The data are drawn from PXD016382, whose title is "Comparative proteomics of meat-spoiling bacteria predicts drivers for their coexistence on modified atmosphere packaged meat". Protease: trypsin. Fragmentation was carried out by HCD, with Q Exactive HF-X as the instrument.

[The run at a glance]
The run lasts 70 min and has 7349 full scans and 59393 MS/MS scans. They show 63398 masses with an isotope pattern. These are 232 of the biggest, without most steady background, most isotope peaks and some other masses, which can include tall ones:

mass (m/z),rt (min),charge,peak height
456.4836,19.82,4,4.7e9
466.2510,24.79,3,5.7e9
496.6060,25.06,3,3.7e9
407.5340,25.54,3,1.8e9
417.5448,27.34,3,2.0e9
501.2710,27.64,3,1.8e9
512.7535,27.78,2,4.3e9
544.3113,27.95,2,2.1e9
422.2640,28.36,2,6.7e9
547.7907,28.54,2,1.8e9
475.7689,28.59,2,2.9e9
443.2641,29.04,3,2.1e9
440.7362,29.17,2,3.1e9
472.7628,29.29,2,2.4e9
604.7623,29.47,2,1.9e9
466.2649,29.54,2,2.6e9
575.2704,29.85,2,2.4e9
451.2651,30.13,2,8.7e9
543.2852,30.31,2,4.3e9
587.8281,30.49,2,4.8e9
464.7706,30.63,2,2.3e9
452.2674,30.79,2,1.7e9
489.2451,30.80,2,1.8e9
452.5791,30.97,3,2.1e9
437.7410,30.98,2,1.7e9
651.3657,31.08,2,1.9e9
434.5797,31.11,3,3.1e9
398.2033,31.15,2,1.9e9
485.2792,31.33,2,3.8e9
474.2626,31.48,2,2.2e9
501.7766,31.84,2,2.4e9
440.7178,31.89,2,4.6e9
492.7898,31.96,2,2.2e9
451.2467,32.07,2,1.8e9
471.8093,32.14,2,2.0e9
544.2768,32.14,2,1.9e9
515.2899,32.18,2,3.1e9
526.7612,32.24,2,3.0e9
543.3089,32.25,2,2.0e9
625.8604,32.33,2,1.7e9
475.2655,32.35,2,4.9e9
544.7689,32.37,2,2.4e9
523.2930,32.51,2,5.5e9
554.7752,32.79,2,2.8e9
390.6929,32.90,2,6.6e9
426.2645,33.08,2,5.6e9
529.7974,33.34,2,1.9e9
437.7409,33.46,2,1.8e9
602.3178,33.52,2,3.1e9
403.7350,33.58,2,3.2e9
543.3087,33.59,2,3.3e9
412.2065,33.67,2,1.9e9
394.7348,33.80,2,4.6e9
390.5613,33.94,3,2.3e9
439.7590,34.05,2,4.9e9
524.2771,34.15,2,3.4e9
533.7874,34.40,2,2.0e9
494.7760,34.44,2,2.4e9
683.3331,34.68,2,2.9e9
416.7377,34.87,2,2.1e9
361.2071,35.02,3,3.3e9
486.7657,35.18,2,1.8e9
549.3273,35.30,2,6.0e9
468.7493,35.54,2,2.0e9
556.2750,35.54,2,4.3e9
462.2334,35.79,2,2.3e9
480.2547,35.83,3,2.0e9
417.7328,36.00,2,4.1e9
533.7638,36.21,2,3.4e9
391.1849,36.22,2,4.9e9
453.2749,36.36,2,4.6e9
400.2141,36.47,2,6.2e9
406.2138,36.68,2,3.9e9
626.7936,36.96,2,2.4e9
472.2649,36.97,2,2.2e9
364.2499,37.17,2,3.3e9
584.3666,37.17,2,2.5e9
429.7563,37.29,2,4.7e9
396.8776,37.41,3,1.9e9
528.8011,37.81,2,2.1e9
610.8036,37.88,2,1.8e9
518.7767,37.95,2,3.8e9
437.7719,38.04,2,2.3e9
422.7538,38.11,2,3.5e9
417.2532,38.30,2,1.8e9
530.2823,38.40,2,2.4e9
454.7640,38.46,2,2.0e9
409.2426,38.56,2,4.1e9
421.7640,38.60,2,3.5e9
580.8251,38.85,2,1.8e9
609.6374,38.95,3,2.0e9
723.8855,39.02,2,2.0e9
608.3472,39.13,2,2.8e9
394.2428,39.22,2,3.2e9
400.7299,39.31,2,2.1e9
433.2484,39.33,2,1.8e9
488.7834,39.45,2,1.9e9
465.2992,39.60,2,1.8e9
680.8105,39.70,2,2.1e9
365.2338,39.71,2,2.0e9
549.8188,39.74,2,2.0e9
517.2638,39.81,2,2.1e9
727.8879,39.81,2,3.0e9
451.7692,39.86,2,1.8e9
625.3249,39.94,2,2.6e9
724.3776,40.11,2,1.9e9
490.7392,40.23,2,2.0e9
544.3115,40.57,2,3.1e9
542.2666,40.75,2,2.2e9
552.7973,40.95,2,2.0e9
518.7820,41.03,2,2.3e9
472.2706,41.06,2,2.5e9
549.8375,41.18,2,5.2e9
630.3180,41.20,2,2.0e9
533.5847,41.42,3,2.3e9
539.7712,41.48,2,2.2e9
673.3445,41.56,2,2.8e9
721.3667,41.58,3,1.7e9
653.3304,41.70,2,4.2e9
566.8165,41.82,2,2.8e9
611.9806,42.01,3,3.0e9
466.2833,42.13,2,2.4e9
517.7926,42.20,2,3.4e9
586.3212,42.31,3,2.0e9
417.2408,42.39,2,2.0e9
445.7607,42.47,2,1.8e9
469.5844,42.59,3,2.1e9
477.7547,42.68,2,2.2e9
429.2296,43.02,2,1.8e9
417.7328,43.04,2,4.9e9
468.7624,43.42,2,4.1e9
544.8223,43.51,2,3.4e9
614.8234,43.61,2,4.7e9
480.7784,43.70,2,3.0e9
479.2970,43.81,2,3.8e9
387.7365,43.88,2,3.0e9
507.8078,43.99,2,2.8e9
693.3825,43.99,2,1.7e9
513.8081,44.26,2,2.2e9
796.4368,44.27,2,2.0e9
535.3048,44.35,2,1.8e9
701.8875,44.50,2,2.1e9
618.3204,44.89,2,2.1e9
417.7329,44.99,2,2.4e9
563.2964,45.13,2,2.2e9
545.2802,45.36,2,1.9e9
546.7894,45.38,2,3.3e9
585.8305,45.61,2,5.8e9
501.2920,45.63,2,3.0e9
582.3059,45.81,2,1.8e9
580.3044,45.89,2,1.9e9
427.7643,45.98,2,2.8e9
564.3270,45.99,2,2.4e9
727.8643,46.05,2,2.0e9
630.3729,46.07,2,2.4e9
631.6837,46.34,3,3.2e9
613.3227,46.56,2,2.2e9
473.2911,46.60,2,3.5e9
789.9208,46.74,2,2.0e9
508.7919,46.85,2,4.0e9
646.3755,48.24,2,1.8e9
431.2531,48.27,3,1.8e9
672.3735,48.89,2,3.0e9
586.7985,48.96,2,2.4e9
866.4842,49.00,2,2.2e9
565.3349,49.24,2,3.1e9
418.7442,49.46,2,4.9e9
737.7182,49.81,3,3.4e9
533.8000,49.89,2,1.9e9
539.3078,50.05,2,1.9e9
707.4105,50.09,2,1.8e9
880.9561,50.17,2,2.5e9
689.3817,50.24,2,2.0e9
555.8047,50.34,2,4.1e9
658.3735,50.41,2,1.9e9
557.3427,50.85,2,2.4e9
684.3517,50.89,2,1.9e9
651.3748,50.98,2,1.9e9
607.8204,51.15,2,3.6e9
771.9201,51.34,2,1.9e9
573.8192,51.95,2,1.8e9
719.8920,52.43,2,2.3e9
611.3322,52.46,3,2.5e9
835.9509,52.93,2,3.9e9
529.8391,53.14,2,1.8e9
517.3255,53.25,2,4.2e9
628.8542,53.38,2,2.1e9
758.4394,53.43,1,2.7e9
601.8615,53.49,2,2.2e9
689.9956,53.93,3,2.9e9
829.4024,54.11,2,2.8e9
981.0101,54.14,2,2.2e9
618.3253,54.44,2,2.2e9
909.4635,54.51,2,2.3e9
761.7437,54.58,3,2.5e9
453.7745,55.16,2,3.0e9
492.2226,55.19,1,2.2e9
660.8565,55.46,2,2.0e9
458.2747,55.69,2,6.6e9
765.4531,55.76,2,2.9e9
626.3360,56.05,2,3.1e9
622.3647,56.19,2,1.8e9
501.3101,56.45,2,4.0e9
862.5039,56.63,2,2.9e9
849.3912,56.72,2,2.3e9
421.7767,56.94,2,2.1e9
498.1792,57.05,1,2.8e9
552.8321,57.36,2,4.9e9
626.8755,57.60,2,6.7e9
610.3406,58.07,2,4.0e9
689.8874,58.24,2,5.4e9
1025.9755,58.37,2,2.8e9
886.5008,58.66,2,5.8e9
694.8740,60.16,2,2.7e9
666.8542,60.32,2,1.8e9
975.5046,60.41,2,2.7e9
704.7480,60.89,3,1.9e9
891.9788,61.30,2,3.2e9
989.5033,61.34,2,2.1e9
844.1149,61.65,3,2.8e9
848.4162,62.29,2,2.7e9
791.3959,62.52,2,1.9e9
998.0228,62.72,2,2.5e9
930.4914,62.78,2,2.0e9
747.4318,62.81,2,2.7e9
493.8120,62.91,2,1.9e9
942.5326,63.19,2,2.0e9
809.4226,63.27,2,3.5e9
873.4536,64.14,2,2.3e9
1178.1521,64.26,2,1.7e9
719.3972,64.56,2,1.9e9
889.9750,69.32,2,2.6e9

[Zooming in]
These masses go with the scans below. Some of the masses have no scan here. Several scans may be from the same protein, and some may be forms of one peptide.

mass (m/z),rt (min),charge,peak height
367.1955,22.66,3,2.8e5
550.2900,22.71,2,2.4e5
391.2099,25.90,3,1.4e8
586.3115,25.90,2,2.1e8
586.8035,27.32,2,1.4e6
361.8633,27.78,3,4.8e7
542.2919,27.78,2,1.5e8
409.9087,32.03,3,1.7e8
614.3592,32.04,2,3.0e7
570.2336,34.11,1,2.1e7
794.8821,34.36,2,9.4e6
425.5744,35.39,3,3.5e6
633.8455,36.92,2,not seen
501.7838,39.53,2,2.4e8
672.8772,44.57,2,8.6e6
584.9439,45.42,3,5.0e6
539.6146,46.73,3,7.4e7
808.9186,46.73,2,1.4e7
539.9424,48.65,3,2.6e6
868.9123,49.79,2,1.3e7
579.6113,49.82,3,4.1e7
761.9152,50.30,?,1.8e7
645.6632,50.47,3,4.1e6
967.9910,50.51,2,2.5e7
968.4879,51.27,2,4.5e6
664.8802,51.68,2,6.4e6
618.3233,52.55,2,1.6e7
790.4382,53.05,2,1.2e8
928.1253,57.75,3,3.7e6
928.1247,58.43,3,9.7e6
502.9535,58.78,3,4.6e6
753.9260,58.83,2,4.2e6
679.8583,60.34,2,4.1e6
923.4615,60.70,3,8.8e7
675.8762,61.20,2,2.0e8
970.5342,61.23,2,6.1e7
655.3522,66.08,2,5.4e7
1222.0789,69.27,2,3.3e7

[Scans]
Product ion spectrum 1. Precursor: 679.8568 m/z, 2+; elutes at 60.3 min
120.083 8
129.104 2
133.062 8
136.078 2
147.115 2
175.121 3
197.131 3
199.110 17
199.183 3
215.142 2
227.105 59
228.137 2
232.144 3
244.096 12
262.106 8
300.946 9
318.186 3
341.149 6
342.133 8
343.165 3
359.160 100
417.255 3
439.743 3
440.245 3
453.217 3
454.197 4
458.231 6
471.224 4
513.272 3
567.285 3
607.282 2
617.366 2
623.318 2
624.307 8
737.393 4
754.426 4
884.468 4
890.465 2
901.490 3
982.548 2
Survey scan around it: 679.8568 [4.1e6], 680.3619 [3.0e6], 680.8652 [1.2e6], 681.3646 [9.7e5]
Candidate: QLNDLGLFVPEN, fairly high
From: Aspartate--tRNA ligase (aspS, A0ABM9V1R7)
Interpreted peaks: 359.160 -> y(3); 227.105 -> int(PE); 199.110 -> int(PE-CO); 244.096 -> y(2)-H2O; 133.062 -> y(1); 120.083 -> immonium F; 342.133 -> y(3)-NH3; 262.106 -> y(2); 624.307 -> b(6)-NH3; 341.149 -> y(3)-H2O; 458.231 -> y(4); 737.393 -> b(7)-NH3; 754.426 -> b(7); 454.197 -> b(4)-NH3; 884.468 -> b(8)-NH3; 471.224 -> b(4); 901.490 -> b(8); 453.217 -> b(4)-H2O; 343.165 -> int(LND); 197.131 -> int(VP); 567.285 -> b(5)-NH3; 417.255 -> int(GLFV); 318.186 -> int(GLF); 982.548 -> b(9)-H2O; 623.318 -> b(6)-H2O; 228.137 -> int(LN)

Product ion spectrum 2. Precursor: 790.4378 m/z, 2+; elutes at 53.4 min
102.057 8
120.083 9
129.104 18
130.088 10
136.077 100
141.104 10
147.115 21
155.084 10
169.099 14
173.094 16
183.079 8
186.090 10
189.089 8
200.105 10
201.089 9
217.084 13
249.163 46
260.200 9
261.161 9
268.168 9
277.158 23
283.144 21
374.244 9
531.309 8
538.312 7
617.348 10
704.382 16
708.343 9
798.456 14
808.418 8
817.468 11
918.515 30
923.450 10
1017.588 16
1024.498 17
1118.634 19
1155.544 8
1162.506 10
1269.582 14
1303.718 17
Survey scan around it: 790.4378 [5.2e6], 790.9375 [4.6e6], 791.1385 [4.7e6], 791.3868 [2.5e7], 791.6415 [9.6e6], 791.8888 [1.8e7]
Candidate: YLGQTVTLSGWVQK, high
From: Aspartate--tRNA ligase (aspS, A0ABM9V1R7)
Interpreted peaks: 136.077 -> immonium Y; 249.163 -> a(2); 918.515 -> y(8); 277.158 -> b(2); 147.115 -> y(1); 1118.634 -> y(10); 129.104 -> y(1)-H2O; 1303.718 -> y(12); 1017.588 -> y(9); 704.382 -> y(6); 817.468 -> y(7); 186.090 -> int(GQ); 130.088 -> y(1)-NH3; 617.348 -> y(5); 374.244 -> y(3)
Further peaks fit a co-eluting peptide: AAGLNMTDAYNVWR (2+), giving 200.105 -> b(3); 808.418 -> y(6); 923.450 -> y(7); 1024.498 -> y(8); 1155.544 -> y(9); 1269.582 -> y(10)

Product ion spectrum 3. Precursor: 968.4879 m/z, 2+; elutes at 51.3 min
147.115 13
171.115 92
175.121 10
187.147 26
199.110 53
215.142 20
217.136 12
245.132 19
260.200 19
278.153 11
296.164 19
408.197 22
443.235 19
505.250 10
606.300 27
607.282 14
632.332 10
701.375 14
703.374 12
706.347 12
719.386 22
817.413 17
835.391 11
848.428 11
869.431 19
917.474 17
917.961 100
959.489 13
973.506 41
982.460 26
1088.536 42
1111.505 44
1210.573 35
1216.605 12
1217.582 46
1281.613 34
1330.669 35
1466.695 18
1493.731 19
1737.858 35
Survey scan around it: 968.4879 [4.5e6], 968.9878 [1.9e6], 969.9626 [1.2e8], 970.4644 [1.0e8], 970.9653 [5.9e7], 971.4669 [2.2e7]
Candidate: TPPFYIEN[Deamidated]GVNANEELK, high
From: Aspartate--tRNA ligase (aspS, A0ABM9V1R7)
Interpreted peaks: 917.961 -> y(16) 2+; 171.115 -> a(2); 199.110 -> b(2); 1217.582 -> y(11); 1088.536 -> y(10); 973.506 -> y(9); 1737.858 -> y(15); 1330.669 -> y(12); 606.300 -> b(5); 719.386 -> b(6); 408.197 -> int(PFY); 1493.731 -> y(13); 869.431 -> y(15) 2+; 443.235 -> b(4); 245.132 -> int(PF); 260.200 -> y(2); 296.164 -> b(3); 817.413 -> y(7); 701.375 -> b(6)-H2O; 147.115 -> y(1); 217.136 -> int(PF-CO); 703.374 -> y(6); 848.428 -> b(7); 278.153 -> b(3)-H2O; 632.332 -> y(5); 505.250 -> int(PPFY)

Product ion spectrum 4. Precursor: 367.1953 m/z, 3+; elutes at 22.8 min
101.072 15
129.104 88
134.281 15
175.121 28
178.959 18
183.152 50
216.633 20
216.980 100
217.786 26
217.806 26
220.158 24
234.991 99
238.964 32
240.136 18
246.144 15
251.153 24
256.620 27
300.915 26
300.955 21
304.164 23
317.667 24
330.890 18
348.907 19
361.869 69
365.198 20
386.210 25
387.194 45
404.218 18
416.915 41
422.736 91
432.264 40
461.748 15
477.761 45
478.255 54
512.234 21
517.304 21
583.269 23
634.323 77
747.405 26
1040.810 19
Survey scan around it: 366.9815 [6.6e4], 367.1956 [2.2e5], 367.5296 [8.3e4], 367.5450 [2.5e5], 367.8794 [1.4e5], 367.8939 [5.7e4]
Candidate: IHNM[Oxidation]AIQEK, high
From: Aspartate--tRNA ligase (aspS, A0ABM9V1R7)
Interpreted peaks: 129.104 -> y(1)-H2O; 387.194 -> y(3)-NH3; 256.620 -> b(4) 2+; 386.210 -> y(3)-H2O; 251.153 -> b(2); 583.269 -> b(5); 512.234 -> b(4); 517.304 -> y(4); 365.198 -> b(3); 404.218 -> y(3); 101.072 -> immonium Q

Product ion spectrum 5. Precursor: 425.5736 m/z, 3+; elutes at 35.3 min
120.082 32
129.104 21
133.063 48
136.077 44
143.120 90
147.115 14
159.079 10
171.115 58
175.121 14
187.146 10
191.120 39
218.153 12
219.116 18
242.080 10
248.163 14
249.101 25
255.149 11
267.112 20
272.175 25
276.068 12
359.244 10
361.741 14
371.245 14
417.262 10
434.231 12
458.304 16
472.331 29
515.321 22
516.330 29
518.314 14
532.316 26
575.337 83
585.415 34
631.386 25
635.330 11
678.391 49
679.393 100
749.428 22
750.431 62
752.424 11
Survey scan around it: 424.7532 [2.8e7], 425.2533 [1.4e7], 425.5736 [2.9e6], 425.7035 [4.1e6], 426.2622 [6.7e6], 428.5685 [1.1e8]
Candidate: SGKIEINVTDAK, very low
From: Aspartate--tRNA ligase (aspS, A0ABM9V1R7), if the peptide is right
Interpreted peaks: 147.115 -> y(1); 218.153 -> y(2); 434.231 -> y(4); 255.149 -> b(3)-H2O

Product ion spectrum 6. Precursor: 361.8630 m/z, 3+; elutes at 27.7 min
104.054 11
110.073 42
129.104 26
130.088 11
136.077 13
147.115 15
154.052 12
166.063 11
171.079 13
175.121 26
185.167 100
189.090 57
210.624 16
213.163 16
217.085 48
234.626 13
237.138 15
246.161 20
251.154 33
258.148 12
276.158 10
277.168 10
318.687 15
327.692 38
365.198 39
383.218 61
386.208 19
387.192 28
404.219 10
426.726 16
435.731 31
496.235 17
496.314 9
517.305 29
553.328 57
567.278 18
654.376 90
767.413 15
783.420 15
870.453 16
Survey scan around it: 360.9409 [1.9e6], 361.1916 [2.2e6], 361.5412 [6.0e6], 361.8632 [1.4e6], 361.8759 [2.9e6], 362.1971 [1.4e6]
Relative to scan 4, the neutral mass is about 16.00 Da lighter. The peaks in common include that scan's b(2), b(3), y(3) and y(4). Moved by the same mass: scan 4's b(4) to 496.235, b(5) to 567.278.
Candidate: IHNMAIQEK, high
From: Aspartate--tRNA ligase (aspS, A0ABM9V1R7)
Interpreted peaks: 110.073 -> immonium H; 365.198 -> b(3); 251.154 -> b(2); 517.305 -> y(4); 387.192 -> y(3)-NH3; 129.104 -> y(1)-H2O; 386.208 -> y(3)-H2O; 567.278 -> b(5); 496.235 -> b(4); 147.115 -> y(1); 258.148 -> y(2)-H2O; 104.054 -> immonium M; 130.088 -> y(1)-NH3; 404.219 -> y(3); 276.158 -> y(2)

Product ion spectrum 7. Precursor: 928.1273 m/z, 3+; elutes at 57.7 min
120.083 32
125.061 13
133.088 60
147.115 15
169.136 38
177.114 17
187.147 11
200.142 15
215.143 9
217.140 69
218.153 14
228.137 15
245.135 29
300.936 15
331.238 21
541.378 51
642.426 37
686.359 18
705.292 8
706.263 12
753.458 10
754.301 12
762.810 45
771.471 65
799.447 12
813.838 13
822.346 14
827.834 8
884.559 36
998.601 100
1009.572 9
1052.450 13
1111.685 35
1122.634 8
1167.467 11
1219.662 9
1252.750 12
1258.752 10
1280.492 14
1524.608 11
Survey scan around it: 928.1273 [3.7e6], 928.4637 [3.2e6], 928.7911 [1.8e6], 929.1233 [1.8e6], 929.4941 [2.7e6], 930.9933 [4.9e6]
Candidate: IMSSAMHFM[Oxidation]DQNDFINIETPILAK, low or IMSSAM[Oxidation]HFMDQNDFINIETPILAK, low
From: Aspartate--tRNA ligase (aspS, A0ABM9V1R7)
Interpreted peaks for the leading candidate: 998.601 -> y(9); 217.140 -> a(2); 771.471 -> y(7); 541.378 -> y(5); 762.810 -> b(13) 2+; 642.426 -> y(6); 884.559 -> y(8); 1111.685 -> y(10); 120.083 -> immonium F; 245.135 -> b(2); 331.238 -> y(3); 228.137 -> int(IN); 147.115 -> y(1); 200.142 -> y(2)-H2O; 218.153 -> y(2); 1052.450 -> b(9); 799.447 -> y(14)-H2O 2+; 754.301 -> b(13)-NH3 2+; 1167.467 -> b(10); 1524.608 -> b(13); 1258.752 -> y(11); 753.458 -> y(7)-H2O; 827.834 -> b(14)-NH3 2+; 705.292 -> b(12) 2+

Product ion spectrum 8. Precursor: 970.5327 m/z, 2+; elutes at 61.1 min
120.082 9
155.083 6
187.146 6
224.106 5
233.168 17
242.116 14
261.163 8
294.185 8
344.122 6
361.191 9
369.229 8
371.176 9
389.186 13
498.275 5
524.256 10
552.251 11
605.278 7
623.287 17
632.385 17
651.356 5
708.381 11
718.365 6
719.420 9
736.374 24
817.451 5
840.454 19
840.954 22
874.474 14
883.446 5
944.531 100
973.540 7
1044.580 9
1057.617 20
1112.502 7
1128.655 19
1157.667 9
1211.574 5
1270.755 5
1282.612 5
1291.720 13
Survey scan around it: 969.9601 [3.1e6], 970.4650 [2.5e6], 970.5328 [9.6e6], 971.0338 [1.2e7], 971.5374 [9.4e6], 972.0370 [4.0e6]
Candidate: IFPGSFYALPQSPQLFK, high
From: Aspartate--tRNA ligase (aspS, A0ABM9V1R7)
Interpreted peaks: 944.531 -> y(8); 840.954 -> y(15) 2+ isotope; 1057.617 -> y(9); 840.454 -> y(15) 2+; 1128.655 -> y(10); 632.385 -> y(5); 233.168 -> a(2); 623.287 -> int(PGSFYA); 242.116 -> int(PGS); 1291.720 -> y(11); 389.186 -> int(FPGS); 552.251 -> int(PGSFY); 719.420 -> y(6); 120.082 -> immonium F; 294.185 -> y(2); 261.163 -> b(2); 155.083 -> int(PG); 883.446 -> b(8); 224.106 -> int(PGS-H2O); 651.356 -> int(PQSPQL)
Further peaks fit a co-eluting peptide: NNDIDVILAVGGGSVIDAAK (2+), giving 344.122 -> b(3); 817.451 -> y(9); 874.474 -> y(10); 973.540 -> y(11); 1044.580 -> y(12); 1157.667 -> y(13); 1270.755 -> y(14)

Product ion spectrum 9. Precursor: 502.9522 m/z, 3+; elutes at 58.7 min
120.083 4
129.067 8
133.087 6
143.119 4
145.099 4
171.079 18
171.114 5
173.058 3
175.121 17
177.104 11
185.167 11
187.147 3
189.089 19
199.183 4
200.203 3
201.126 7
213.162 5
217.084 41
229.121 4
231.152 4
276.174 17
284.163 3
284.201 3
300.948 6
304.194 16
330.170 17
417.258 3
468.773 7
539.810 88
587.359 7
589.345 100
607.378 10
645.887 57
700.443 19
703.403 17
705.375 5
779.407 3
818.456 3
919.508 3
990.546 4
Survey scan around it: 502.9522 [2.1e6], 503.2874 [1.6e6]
Candidate: TDIVAATLDYLRR, high
From: Aspartate--tRNA ligase (aspS, A0ABM9V1R7)
Interpreted peaks: 589.345 -> y(10) 2+; 539.810 -> y(9) 2+; 645.887 -> y(11) 2+; 217.084 -> b(2); 189.089 -> a(2); 703.403 -> y(12) 2+; 330.170 -> b(3); 175.121 -> y(1); 304.194 -> y(4) 2+; 185.167 -> int(IV-CO); 607.378 -> y(4); 201.126 -> int(DI-CO); 468.773 -> y(7) 2+; 705.375 -> y(5)-NH3; 213.162 -> int(IV); 171.114 -> int(VA); 229.121 -> int(DI); 143.119 -> int(VA-CO); 990.546 -> y(8)-NH3; 919.508 -> y(7)-NH3; 818.456 -> y(6)-NH3; 284.201 -> int(IVA)

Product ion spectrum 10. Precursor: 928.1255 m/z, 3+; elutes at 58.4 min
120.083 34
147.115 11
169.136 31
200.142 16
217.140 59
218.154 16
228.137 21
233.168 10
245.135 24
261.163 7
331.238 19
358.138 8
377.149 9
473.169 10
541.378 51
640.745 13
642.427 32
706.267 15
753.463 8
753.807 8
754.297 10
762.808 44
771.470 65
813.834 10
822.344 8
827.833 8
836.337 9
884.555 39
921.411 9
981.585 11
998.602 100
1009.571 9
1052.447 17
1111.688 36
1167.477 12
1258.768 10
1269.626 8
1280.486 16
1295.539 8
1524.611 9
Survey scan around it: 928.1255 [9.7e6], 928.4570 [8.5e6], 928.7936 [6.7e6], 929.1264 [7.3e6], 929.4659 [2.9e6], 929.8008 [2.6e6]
Candidate: IMSSAM[Oxidation]HFMDQNDFINIETPILAK, fairly high or IMSSAMHFM[Oxidation]DQNDFINIETPILAK, very low
From: Aspartate--tRNA ligase (aspS, A0ABM9V1R7)
Interpreted peaks for the leading candidate: 998.602 -> y(9); 771.470 -> y(7); 217.140 -> a(2); 541.378 -> y(5); 762.808 -> b(13) 2+; 884.555 -> y(8); 1111.688 -> y(10); 120.083 -> immonium F; 642.427 -> y(6); 245.135 -> b(2); 228.137 -> int(IN); 331.238 -> y(3); 1052.447 -> b(9); 218.154 -> y(2); 200.142 -> y(2)-H2O; 1167.477 -> b(10); 147.115 -> y(1); 754.297 -> b(13)-NH3 2+; 1258.768 -> y(11); 473.169 -> int(DQND); 233.168 -> int(FI-CO); 1524.611 -> b(13); 836.337 -> b(14) 2+; 921.411 -> b(8); 377.149 -> int(NDF); 753.463 -> y(7)-H2O; 1295.539 -> b(11); 358.138 -> int(DQN); 827.833 -> b(14)-NH3 2+; 753.807 -> b(13)-H2O 2+; 1269.626 -> y(22) 2+; 261.163 -> int(FI)

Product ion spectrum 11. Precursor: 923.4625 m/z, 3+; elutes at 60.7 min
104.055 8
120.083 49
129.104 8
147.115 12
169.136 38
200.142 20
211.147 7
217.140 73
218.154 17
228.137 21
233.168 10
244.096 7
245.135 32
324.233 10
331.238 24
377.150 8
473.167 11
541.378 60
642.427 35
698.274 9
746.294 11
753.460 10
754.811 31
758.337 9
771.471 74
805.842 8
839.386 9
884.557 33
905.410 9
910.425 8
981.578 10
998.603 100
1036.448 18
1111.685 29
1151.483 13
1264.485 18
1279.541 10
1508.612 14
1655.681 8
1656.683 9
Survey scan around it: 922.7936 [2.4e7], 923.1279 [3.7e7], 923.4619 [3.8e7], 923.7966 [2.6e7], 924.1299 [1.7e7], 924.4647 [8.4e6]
Candidate: IMSSAMHFMDQNDFINIETPILAK at M+2, high
From: Aspartate--tRNA ligase (aspS, A0ABM9V1R7)
Interpreted peaks: 998.603 -> y(9); 771.471 -> y(7); 217.140 -> a(2); 541.378 -> y(5); 120.083 -> immonium F; 642.427 -> y(6); 884.557 -> y(8); 245.135 -> b(2); 754.811 -> b(13) 2+; 1111.685 -> y(10); 331.238 -> y(3); 228.137 -> int(IN); 200.142 -> y(2)-H2O; 1036.448 -> b(9); 218.154 -> y(2); 1508.612 -> b(13); 1151.483 -> b(10); 147.115 -> y(1); 473.167 -> int(DQND); 746.294 -> b(13)-NH3 2+; 981.578 -> y(9)-NH3; 753.460 -> y(7)-H2O; 324.233 -> int(PIL); 1279.541 -> b(11); 758.337 -> b(7); 905.410 -> b(8); 1656.683 -> b(14) isotope; 377.150 -> int(NDF); 104.055 -> immonium M; 1655.681 -> b(14); 129.104 -> y(1)-H2O; 244.096 -> int(DQ); 211.147 -> int(PI)

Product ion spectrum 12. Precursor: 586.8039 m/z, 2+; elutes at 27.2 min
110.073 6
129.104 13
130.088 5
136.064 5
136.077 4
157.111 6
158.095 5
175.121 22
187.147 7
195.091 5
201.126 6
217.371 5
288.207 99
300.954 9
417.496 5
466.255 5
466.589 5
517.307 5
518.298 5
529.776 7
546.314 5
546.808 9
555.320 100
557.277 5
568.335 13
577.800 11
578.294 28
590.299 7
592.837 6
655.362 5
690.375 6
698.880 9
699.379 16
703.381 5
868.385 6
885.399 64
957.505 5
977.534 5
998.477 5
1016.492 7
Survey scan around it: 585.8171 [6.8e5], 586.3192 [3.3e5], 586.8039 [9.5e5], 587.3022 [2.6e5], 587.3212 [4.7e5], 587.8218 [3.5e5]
Candidate: RPEMQQN[Deamidated]LR, very low
From: Aspartate--tRNA ligase (aspS, A0ABM9V1R7), if the peptide is right
Interpreted peaks: 288.207 -> y(2); 885.399 -> b(7); 578.294 -> precursor-NH3 2+; 175.121 -> y(1); 577.800 -> precursor-H2O 2+; 1016.492 -> y(8); 157.111 -> y(1)-H2O; 998.477 -> b(8); 158.095 -> y(1)-NH3

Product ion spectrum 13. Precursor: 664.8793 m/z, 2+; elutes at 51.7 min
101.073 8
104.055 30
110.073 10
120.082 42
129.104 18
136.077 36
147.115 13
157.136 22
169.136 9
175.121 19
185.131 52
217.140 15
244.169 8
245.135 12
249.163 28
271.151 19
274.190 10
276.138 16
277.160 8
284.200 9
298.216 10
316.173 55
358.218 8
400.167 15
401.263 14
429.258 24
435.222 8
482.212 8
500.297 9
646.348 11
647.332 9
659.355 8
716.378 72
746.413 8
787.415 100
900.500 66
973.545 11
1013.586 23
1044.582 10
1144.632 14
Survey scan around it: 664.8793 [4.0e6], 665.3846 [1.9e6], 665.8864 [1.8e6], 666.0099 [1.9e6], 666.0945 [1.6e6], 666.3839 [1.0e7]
Candidate: LAMLLAGQENIR, high
From: Aspartate--tRNA ligase (aspS, A0ABM9V1R7)
Interpreted peaks: 787.415 -> y(7); 716.378 -> y(6); 900.500 -> y(8); 316.173 -> b(3); 185.131 -> b(2); 104.055 -> immonium M; 429.258 -> b(4); 1013.586 -> y(9); 157.136 -> a(2); 175.121 -> y(1); 217.140 -> int(ML-CO); 401.263 -> a(4); 1144.632 -> y(10); 245.135 -> int(ML); 298.216 -> int(LLA); 659.355 -> y(5); 358.218 -> int(MLL); 101.073 -> immonium Q

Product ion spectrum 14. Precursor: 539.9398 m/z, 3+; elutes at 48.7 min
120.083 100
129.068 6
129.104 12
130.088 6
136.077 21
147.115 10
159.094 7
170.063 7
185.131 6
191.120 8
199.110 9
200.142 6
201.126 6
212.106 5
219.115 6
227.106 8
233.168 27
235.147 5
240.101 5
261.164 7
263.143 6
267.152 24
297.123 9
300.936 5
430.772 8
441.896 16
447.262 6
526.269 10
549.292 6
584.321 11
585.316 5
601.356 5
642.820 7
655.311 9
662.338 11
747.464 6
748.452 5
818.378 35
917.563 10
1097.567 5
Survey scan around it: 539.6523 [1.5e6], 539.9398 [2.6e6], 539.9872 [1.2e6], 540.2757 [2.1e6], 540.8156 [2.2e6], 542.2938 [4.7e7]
Candidate: FFPEGN[Deamidated]DLIHATGAK, medium
From: Aspartate--tRNA ligase (aspS, A0ABM9V1R7), if the peptide is right
Interpreted peaks: 120.083 -> immonium F; 267.152 -> a(2); 441.896 -> y(13) 3+; 129.104 -> y(1)-H2O; 662.338 -> y(13) 2+; 584.321 -> y(6); 147.115 -> y(1); 201.126 -> y(2)-NH3; 200.142 -> y(2)-H2O; 447.262 -> y(5); 549.292 -> y(11) 2+; 130.088 -> y(1)-NH3; 1097.567 -> y(11)

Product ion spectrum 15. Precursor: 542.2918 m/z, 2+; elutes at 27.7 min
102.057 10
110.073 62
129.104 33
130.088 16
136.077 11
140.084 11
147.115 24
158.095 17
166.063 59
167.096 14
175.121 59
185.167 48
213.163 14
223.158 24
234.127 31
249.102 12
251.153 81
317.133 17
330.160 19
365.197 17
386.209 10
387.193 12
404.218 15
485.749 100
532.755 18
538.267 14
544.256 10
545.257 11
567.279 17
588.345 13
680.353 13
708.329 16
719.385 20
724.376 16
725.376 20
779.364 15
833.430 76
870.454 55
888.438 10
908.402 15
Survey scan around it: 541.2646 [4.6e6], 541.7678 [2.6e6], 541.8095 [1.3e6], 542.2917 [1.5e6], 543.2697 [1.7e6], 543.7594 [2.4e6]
Same neutral mass as scan 6, in a different charge state and at about the same time. The peaks in common include scan 6's b(2), b(3), b(5), y(1) and y(3).
Candidate: IHNMAIQEK, high
From: Aspartate--tRNA ligase (aspS, A0ABM9V1R7)
Interpreted peaks: 485.749 -> y(8) 2+; 251.153 -> b(2); 833.430 -> y(7); 110.073 -> immonium H; 129.104 -> y(1)-H2O; 147.115 -> y(1); 223.158 -> a(2); 719.385 -> y(6); 567.279 -> b(5); 365.197 -> b(3); 317.133 -> int(NMA); 130.088 -> y(1)-NH3; 404.218 -> y(3); 588.345 -> y(5); 387.193 -> y(3)-NH3; 386.209 -> y(3)-H2O; 102.057 -> immonium E

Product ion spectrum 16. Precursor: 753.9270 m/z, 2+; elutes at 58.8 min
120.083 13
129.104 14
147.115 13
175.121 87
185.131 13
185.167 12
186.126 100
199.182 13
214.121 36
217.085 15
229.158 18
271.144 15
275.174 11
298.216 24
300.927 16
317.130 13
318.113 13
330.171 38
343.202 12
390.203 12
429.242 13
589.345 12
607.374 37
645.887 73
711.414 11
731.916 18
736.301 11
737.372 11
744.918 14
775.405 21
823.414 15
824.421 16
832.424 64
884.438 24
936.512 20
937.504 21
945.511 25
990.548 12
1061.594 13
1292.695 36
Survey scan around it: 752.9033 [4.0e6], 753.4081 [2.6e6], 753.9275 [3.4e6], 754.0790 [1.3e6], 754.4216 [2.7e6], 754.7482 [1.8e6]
The same neutral mass as scan 9, in a different charge state and at about the same time. Recurring here: scan 9's b(2), b(3), y(1), y(4), y(10) 2+ and y(11) 2+.
Candidate: TDIVAATLDYLRR, high
From: Aspartate--tRNA ligase (aspS, A0ABM9V1R7)
Interpreted peaks: 175.121 -> y(1); 645.887 -> y(11) 2+; 330.171 -> b(3); 607.374 -> y(4); 217.085 -> b(2); 744.918 -> precursor-H2O 2+; 429.242 -> b(4); 1061.594 -> y(9)-NH3; 990.548 -> y(8)-NH3; 343.202 -> int(VAAT); 589.345 -> y(10) 2+
Further peaks fit a co-eluting peptide: QMAAFKPDTVILLGGGSALDAGK (3+), giving 147.115 -> y(1); 275.174 -> y(3); 390.203 -> y(4); 775.405 -> y(9); 832.424 -> y(10); 945.511 -> y(11)

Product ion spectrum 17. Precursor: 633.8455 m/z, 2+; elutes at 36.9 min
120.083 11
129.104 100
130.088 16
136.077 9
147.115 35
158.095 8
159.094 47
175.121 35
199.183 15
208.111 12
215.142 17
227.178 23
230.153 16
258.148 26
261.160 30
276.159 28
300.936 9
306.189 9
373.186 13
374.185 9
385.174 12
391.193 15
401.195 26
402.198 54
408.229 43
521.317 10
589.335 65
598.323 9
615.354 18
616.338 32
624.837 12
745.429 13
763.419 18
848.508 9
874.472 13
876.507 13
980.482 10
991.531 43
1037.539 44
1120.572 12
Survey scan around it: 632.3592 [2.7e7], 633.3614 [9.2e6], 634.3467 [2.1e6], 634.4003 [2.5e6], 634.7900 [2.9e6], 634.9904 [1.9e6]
Candidate: RTTYAGLIDEK, fairly high
From: Aspartate--tRNA ligase (aspS, A0ABM9V1R7)
Interpreted peaks: 129.104 -> y(1)-H2O; 991.531 -> b(9); 147.115 -> y(1); 276.159 -> y(2); 258.148 -> y(2)-H2O; 763.419 -> b(7); 130.088 -> y(1)-NH3; 876.507 -> b(8); 1120.572 -> b(10); 624.837 -> precursor-H2O 2+; 136.077 -> immonium Y; 848.508 -> a(8)

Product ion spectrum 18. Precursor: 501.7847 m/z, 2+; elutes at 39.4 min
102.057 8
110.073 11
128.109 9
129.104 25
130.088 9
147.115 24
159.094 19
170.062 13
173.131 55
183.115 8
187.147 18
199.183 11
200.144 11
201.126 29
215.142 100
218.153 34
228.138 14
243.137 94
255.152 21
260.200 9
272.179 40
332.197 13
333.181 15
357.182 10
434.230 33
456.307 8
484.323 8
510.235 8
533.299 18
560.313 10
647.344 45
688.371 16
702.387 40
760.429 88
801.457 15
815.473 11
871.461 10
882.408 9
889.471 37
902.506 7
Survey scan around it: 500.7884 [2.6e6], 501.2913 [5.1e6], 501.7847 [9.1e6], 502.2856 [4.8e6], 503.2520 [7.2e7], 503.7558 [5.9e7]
Candidate: IEINVTDAK, high
From: Aspartate--tRNA ligase (aspS, A0ABM9V1R7)
Interpreted peaks: 215.142 -> a(2); 243.137 -> b(2); 760.429 -> y(7); 647.344 -> y(6); 889.471 -> y(8); 218.153 -> y(2); 434.230 -> y(4); 201.126 -> y(2)-NH3; 129.104 -> y(1)-H2O; 147.115 -> y(1); 533.299 -> y(5); 333.181 -> y(3); 228.138 -> int(IN); 357.182 -> int(EIN); 871.461 -> y(8)-H2O; 130.088 -> y(1)-NH3; 102.057 -> immonium E

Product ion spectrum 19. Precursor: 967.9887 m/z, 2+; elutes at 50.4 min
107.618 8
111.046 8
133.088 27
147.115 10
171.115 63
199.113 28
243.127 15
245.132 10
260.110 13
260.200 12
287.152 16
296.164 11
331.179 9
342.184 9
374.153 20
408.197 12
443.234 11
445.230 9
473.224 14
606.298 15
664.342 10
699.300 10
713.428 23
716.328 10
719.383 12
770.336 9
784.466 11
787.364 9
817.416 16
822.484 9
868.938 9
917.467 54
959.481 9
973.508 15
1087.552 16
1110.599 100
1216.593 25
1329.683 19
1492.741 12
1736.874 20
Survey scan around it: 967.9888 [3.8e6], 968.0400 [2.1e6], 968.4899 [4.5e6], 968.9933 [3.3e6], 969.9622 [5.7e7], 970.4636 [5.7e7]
Relative to scan 3, this peptide measures about 1.00 Da lighter. The peaks in common include scan 3's b(3), b(4), b(5), b(6), y(1), y(2), y(7) and y(9). Shifted by that mass: scan 3's y(10) to 1087.552, y(11) to 1216.593, y(12) to 1329.683, y(13) to 1492.741, y(15) to 1736.874.
Candidate: TPPFYIENGVNANEELK, high
From: Aspartate--tRNA ligase (aspS, A0ABM9V1R7)
Interpreted peaks: 171.115 -> a(2); 917.467 -> y(16) 2+; 199.113 -> b(2); 1216.593 -> y(11); 1736.874 -> y(15); 1329.683 -> y(12); 817.416 -> y(7); 1087.552 -> y(10); 973.508 -> y(9); 606.298 -> b(5); 408.197 -> int(PFY); 260.200 -> y(2); 1492.741 -> y(13); 719.383 -> b(6); 296.164 -> b(3); 443.234 -> b(4); 147.115 -> y(1); 245.132 -> int(PF); 868.938 -> y(15) 2+; 342.184 -> int(PPF); 959.481 -> precursor-NH3 2+

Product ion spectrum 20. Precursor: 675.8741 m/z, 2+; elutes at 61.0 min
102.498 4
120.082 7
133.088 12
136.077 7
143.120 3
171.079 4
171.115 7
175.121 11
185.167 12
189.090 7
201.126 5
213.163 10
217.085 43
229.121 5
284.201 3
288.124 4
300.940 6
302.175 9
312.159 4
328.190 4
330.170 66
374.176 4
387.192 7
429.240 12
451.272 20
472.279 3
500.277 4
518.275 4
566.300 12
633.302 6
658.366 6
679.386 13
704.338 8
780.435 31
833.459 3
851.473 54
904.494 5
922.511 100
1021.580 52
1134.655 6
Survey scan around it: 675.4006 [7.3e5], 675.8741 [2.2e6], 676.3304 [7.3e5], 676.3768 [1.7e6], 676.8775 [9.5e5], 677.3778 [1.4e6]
Relative to scan 9, this peptide measures about 156.10 Da lighter. The peaks in common include that scan's b(2), b(3) and y(1). Shifted by that mass: scan 9's y(4) to 451.272 (y(3) here).
Candidate: TDIVAATLDYLR, high
From: Aspartate--tRNA ligase (aspS, A0ABM9V1R7)
Interpreted peaks: 922.511 -> y(8); 330.170 -> b(3); 851.473 -> y(7); 1021.580 -> y(9); 217.085 -> b(2); 780.435 -> y(6); 451.272 -> y(3); 679.386 -> y(5); 185.167 -> int(IV-CO); 429.240 -> b(4); 566.300 -> y(4); 175.121 -> y(1); 213.163 -> int(IV); 302.175 -> a(3); 136.077 -> immonium Y; 189.090 -> a(2); 171.115 -> int(VA); 229.121 -> int(DI); 904.494 -> y(8)-H2O; 201.126 -> int(DI-CO); 500.277 -> b(5); 328.190 -> int(DIV); 312.159 -> b(3)-H2O; 472.279 -> a(5); 833.459 -> y(7)-H2O; 284.201 -> int(IVA); 143.120 -> int(VA-CO)

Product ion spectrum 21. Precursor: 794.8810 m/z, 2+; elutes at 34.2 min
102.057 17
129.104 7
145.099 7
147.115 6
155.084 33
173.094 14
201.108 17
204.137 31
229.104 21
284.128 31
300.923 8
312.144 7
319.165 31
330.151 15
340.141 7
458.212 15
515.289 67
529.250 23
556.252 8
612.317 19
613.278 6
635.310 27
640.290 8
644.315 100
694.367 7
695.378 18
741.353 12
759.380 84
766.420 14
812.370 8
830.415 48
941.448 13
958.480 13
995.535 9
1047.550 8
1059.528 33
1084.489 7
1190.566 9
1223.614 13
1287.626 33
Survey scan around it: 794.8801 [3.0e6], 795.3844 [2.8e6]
Candidate: ATEPMTQAPM[Oxidation]PVDGK, high
From: Aspartate--tRNA ligase (aspS, A0ABM9V1R7)
Interpreted peaks: 644.315 -> y(12) 2+; 759.380 -> y(7); 515.289 -> y(5); 830.415 -> y(8); 1059.528 -> y(10); 155.084 -> b(2)-H2O; 1287.626 -> y(12); 319.165 -> y(3); 284.128 -> b(3)-H2O; 204.137 -> y(2); 635.310 -> y(12)-H2O 2+; 529.250 -> int(PMTQA); 229.104 -> int(PM); 612.317 -> y(12)-CH4SO 2+; 695.378 -> y(7)-CH4SO; 102.057 -> immonium E; 201.108 -> int(PM-CO); 330.151 -> int(PMT); 458.212 -> int(PMTQ); 173.094 -> b(2); 766.420 -> y(8)-CH4SO; 941.448 -> y(9)-NH3; 958.480 -> y(9); 995.535 -> y(10)-CH4SO; 1190.566 -> y(11); 812.370 -> b(8)-H2O; 556.252 -> int(PM[Oxidation]PVD); 129.104 -> y(1)-H2O; 145.099 -> a(2); 312.144 -> int(PMT-H2O); 613.278 -> b(6)-H2O; 147.115 -> y(1)

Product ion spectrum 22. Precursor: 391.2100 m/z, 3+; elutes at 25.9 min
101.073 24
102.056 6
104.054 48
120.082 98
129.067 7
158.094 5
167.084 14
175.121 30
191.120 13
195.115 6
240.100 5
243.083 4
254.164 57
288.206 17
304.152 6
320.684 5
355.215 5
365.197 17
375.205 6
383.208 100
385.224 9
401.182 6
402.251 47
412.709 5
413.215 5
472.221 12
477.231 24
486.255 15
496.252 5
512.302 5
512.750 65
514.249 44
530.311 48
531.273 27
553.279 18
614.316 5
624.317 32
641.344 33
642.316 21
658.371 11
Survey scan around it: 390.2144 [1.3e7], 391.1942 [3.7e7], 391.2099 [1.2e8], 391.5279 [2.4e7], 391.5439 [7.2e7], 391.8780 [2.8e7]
Candidate: RPEMQQNLR, high
From: Aspartate--tRNA ligase (aspS, A0ABM9V1R7)
Interpreted peaks: 383.208 -> b(3); 254.164 -> b(2); 104.054 -> immonium M; 530.311 -> y(4); 402.251 -> y(3); 514.249 -> b(4); 641.344 -> y(5)-NH3; 175.121 -> y(1); 101.073 -> immonium Q; 642.316 -> b(5); 365.197 -> b(3)-H2O; 288.206 -> y(2); 486.255 -> a(4); 658.371 -> y(5); 385.224 -> y(3)-NH3; 102.056 -> immonium E; 512.302 -> y(4)-H2O; 614.316 -> a(5); 355.215 -> a(3); 158.094 -> y(1)-NH3

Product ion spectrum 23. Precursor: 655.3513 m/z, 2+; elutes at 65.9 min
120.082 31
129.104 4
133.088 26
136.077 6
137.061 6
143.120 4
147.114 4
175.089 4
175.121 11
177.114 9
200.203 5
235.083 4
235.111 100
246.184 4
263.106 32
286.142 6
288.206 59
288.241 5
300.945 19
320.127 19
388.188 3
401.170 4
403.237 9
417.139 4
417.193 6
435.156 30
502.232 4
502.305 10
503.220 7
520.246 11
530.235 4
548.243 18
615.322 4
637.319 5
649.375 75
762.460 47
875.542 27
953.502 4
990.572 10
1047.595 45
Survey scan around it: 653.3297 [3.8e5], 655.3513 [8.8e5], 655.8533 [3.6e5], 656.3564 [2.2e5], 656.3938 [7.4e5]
Candidate: DFGDLIFVDLR, high
From: Aspartate--tRNA ligase (aspS, A0ABM9V1R7)
Interpreted peaks: 235.111 -> a(2); 649.375 -> y(5); 288.206 -> y(2); 762.460 -> y(6); 1047.595 -> y(9); 263.106 -> b(2); 120.082 -> immonium F; 435.156 -> b(4); 875.542 -> y(7); 320.127 -> b(3); 548.243 -> b(5); 175.121 -> y(1); 520.246 -> a(5); 502.305 -> y(4); 990.572 -> y(8); 403.237 -> y(3); 286.142 -> int(GDL); 530.235 -> b(5)-H2O

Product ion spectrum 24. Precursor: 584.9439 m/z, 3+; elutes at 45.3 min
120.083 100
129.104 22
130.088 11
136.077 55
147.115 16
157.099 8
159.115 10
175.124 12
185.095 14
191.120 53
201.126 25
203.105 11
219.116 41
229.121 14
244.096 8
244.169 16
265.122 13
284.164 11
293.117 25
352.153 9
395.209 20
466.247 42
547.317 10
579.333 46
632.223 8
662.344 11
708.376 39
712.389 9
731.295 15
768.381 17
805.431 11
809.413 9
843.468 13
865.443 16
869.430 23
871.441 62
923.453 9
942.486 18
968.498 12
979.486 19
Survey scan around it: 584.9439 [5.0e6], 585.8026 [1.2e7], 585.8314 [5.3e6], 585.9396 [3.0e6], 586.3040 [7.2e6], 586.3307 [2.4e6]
Candidate: TMM[Oxidation]HDVVNFDLDTAK, low or TM[Oxidation]MHDVVNFDLDTAK, very low
From: Aspartate--tRNA ligase (aspS, A0ABM9V1R7)
Interpreted peaks for the leading candidate: 120.083 -> immonium F; 201.126 -> y(2)-NH3; 129.104 -> y(1)-H2O; 147.115 -> y(1); 731.295 -> b(6); 662.344 -> y(6); 130.088 -> y(1)-NH3; 547.317 -> y(5); 923.453 -> y(8); 809.413 -> y(7); 632.223 -> b(5)

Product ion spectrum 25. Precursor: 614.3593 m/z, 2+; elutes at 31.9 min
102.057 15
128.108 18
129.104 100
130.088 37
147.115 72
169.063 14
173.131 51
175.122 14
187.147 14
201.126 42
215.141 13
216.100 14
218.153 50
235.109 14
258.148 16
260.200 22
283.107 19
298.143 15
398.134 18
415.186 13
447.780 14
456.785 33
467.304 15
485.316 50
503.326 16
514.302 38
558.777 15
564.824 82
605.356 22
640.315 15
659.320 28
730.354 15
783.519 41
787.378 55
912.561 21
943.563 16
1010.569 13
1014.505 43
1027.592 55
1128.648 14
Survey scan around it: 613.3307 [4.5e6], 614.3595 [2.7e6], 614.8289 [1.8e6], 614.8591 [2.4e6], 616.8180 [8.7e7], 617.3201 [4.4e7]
Candidate: VTDEGLKGPIAK, high
From: Aspartate--tRNA ligase (aspS, A0ABM9V1R7)
Interpreted peaks: 129.104 -> y(1)-H2O; 564.824 -> y(11) 2+; 147.115 -> y(1); 1027.592 -> y(10); 173.131 -> a(2); 485.316 -> y(5); 218.153 -> y(2); 201.126 -> b(2); 783.519 -> y(8); 514.302 -> y(10) 2+; 130.088 -> y(1)-NH3; 456.785 -> y(9) 2+; 605.356 -> precursor-H2O 2+; 912.561 -> y(9); 298.143 -> b(3)-H2O; 102.057 -> immonium E; 1128.648 -> y(11); 447.780 -> y(9)-H2O 2+; 415.186 -> int(DEGL); 1010.569 -> b(10)
Further peaks fit a co-eluting peptide: LTGGLGAGSNPER (2+), giving 175.122 -> y(1); 215.141 -> b(2); 659.320 -> y(6); 730.354 -> y(7); 787.378 -> y(8); 1014.505 -> y(11)

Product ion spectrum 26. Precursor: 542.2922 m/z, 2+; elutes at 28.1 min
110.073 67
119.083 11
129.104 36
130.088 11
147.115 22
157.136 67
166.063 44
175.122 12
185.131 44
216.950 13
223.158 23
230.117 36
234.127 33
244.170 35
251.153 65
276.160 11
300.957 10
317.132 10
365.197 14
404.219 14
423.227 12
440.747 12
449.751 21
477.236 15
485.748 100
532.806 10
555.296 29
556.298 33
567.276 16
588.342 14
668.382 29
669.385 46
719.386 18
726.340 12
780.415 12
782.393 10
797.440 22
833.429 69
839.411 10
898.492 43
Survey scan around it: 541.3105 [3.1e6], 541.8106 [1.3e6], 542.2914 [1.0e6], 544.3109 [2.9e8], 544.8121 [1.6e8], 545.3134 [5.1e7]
The same precursor as scan 15 and at about the same time. Recurring here: scan 15's b(3), b(5), y(1), y(3), y(5), y(6), y(7) and y(8) 2+.
Candidate: IHNMAIQEK, high
From: Aspartate--tRNA ligase (aspS, A0ABM9V1R7)
Interpreted peaks: 485.748 -> y(8) 2+; 833.429 -> y(7); 157.136 -> int(AI-CO); 110.073 -> immonium H; 251.153 -> b(2); 185.131 -> int(AI); 129.104 -> y(1)-H2O; 223.158 -> a(2); 147.115 -> y(1); 719.386 -> y(6); 567.276 -> b(5); 477.236 -> y(8)-NH3 2+; 365.197 -> b(3); 404.219 -> y(3); 588.342 -> y(5); 130.088 -> y(1)-NH3; 276.160 -> y(2); 317.132 -> int(NMA)

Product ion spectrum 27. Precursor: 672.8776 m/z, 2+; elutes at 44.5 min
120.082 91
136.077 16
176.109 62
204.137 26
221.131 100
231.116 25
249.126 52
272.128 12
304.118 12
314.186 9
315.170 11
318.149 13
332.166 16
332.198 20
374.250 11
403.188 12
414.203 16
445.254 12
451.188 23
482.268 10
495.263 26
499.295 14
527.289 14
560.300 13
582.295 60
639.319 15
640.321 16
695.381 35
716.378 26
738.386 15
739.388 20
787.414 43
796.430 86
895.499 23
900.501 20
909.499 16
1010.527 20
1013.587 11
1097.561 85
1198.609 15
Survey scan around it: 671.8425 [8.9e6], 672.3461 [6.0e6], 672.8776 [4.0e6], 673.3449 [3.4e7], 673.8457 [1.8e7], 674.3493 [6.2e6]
Compared with scan 13, the neutral mass is about 16.00 Da heavier. The peaks in common include scan 13's y(6), y(7), y(8) and y(9). Moved by the same mass: scan 13's b(3) to 332.166, b(4) to 445.254.
Candidate: LAM[Oxidation]LLAGQENIR, fairly high
From: Aspartate--tRNA ligase (aspS, A0ABM9V1R7)
Interpreted peaks: 787.414 -> y(7); 716.378 -> y(6); 900.501 -> y(8); 332.166 -> b(3); 445.254 -> b(4); 1013.587 -> y(9)
Further peaks fit a co-eluting peptide: FTSDVTLSYQGK (2+), giving 204.137 -> y(2); 249.126 -> b(2); 332.198 -> y(3); 451.188 -> b(4); 495.263 -> y(4); 582.295 -> y(5); 695.381 -> y(6); 796.430 -> y(7); 895.499 -> y(8); 1010.527 -> y(9); 1097.561 -> y(10); 1198.609 -> y(11)

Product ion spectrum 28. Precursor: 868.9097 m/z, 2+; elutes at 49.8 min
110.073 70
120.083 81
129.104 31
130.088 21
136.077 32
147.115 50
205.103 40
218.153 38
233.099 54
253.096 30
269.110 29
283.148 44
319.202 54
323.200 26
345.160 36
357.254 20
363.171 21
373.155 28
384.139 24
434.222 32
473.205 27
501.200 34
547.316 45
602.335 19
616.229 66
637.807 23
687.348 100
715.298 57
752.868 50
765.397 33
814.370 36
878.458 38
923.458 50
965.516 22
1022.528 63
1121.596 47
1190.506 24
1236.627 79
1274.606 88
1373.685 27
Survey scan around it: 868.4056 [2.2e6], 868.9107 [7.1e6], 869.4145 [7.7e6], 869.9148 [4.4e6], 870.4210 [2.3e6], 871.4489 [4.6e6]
Candidate: TMMHDVVNFDLDTAK, fairly high
From: Aspartate--tRNA ligase (aspS, A0ABM9V1R7)
Interpreted peaks: 687.348 -> y(12) 2+; 120.083 -> immonium F; 1236.627 -> y(11); 110.073 -> immonium H; 616.229 -> b(5); 1022.528 -> y(9); 715.298 -> b(6); 233.099 -> b(2); 319.202 -> y(3); 923.458 -> y(8); 147.115 -> y(1); 752.868 -> y(13) 2+; 1121.596 -> y(10); 547.316 -> y(5); 205.103 -> a(2); 218.153 -> y(2); 814.370 -> b(7); 501.200 -> b(4); 129.104 -> y(1)-H2O; 253.096 -> int(HD); 269.110 -> int(MH); 1373.685 -> y(12); 473.205 -> a(4); 1190.506 -> b(10); 384.139 -> int(MHD); 130.088 -> y(1)-NH3

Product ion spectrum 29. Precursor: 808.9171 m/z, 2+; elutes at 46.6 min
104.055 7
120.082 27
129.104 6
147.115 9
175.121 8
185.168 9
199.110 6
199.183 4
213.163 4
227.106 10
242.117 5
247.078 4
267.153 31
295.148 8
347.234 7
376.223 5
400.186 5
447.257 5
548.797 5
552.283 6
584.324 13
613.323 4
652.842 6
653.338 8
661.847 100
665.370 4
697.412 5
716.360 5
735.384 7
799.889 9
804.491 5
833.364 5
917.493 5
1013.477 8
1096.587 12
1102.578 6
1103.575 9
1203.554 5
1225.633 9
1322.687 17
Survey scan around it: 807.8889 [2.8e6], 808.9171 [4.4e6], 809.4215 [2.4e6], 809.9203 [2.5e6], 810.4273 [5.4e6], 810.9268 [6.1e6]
Candidate: FFPEGNDLIHATGAK, high
From: Aspartate--tRNA ligase (aspS, A0ABM9V1R7)
Interpreted peaks: 661.847 -> y(13) 2+; 267.153 -> a(2); 120.082 -> immonium F; 1322.687 -> y(13); 584.324 -> y(6); 1096.587 -> y(11); 227.106 -> int(PE); 1225.633 -> y(12); 147.115 -> y(1); 295.148 -> b(2); 653.338 -> y(13)-NH3 2+; 735.384 -> y(14) 2+; 199.110 -> int(PE-CO); 652.842 -> y(13)-H2O 2+; 129.104 -> y(1)-H2O; 447.257 -> y(5); 400.186 -> int(GNDL); 548.797 -> y(11) 2+; 376.223 -> y(4); 697.412 -> y(7); 613.323 -> y(12) 2+

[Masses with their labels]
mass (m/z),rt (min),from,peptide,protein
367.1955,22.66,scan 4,IHNM[Oxidation]AIQEK,aspS
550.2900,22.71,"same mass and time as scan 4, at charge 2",IHNM[Oxidation]AIQEK,aspS
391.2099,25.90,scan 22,RPEMQQNLR,aspS
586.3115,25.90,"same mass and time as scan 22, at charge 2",RPEMQQNLR,aspS
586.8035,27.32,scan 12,RPEMQQN[Deamidated]LR (only a guess),"aspS, if the peptide is right"
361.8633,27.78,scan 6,IHNMAIQEK,aspS
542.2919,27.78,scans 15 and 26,IHNMAIQEK,aspS
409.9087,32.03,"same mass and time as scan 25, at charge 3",VTDEGLKGPIAK,aspS
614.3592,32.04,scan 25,VTDEGLKGPIAK,aspS
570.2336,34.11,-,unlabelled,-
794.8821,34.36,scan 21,ATEPMTQAPM[Oxidation]PVDGK,aspS
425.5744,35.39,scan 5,SGKIEINVTDAK (only a guess),"aspS, if the peptide is right"
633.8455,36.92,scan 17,RTTYAGLIDEK,aspS
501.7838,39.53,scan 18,IEINVTDAK,aspS
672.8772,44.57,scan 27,LAM[Oxidation]LLAGQENIR,aspS
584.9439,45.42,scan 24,TMM[Oxidation]HDVVNFDLDTAK (site uncertain),aspS
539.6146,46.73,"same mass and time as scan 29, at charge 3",FFPEGNDLIHATGAK,aspS
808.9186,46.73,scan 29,FFPEGNDLIHATGAK,aspS
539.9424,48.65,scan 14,FFPEGN[Deamidated]DLIHATGAK (uncertain),"aspS, if the peptide is right"
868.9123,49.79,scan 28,TMMHDVVNFDLDTAK,aspS
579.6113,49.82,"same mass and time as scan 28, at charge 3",TMMHDVVNFDLDTAK,aspS
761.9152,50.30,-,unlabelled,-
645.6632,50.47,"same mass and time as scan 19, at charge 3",TPPFYIENGVNANEELK,aspS
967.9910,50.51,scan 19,TPPFYIENGVNANEELK,aspS
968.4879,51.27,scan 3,TPPFYIEN[Deamidated]GVNANEELK,aspS
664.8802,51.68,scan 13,LAMLLAGQENIR,aspS
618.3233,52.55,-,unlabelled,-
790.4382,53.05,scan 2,YLGQTVTLSGWVQK,aspS
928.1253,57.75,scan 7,IMSSAMHFM[Oxidation]DQNDFINIETPILAK (site uncertain),aspS
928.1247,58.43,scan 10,IMSSAM[Oxidation]HFMDQNDFINIETPILAK (site uncertain),aspS
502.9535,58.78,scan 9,TDIVAATLDYLRR,aspS
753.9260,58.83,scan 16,TDIVAATLDYLRR,aspS
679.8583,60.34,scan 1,QLNDLGLFVPEN,aspS
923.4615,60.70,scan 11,IMSSAMHFMDQNDFINIETPILAK at M+2,aspS
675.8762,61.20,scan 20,TDIVAATLDYLR,aspS
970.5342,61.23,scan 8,IFPGSFYALPQSPQLFK,aspS
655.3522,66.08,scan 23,DFGDLIFVDLR,aspS
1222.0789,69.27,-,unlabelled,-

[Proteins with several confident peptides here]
- Scans 1, 2, 3, 4, 6, 7, 8, 9, 10, 11, 13, 15, 16, 17, 18, 19, 20, 21, 22, 23, 24, 25, 26, 27, 28 and 29: 17 peptides of Aspartate--tRNA ligase (aspS, A0ABM9V1R7). These scans cover residues 3-27, 30-40, 93-101, 108-124, 134-142, 147-170, 185-201, 257-271, 359-385, 397-409, 492-500, 540-551 and 562-588 of its 588 residues. Scans 5, 12 and 14 may belong here too.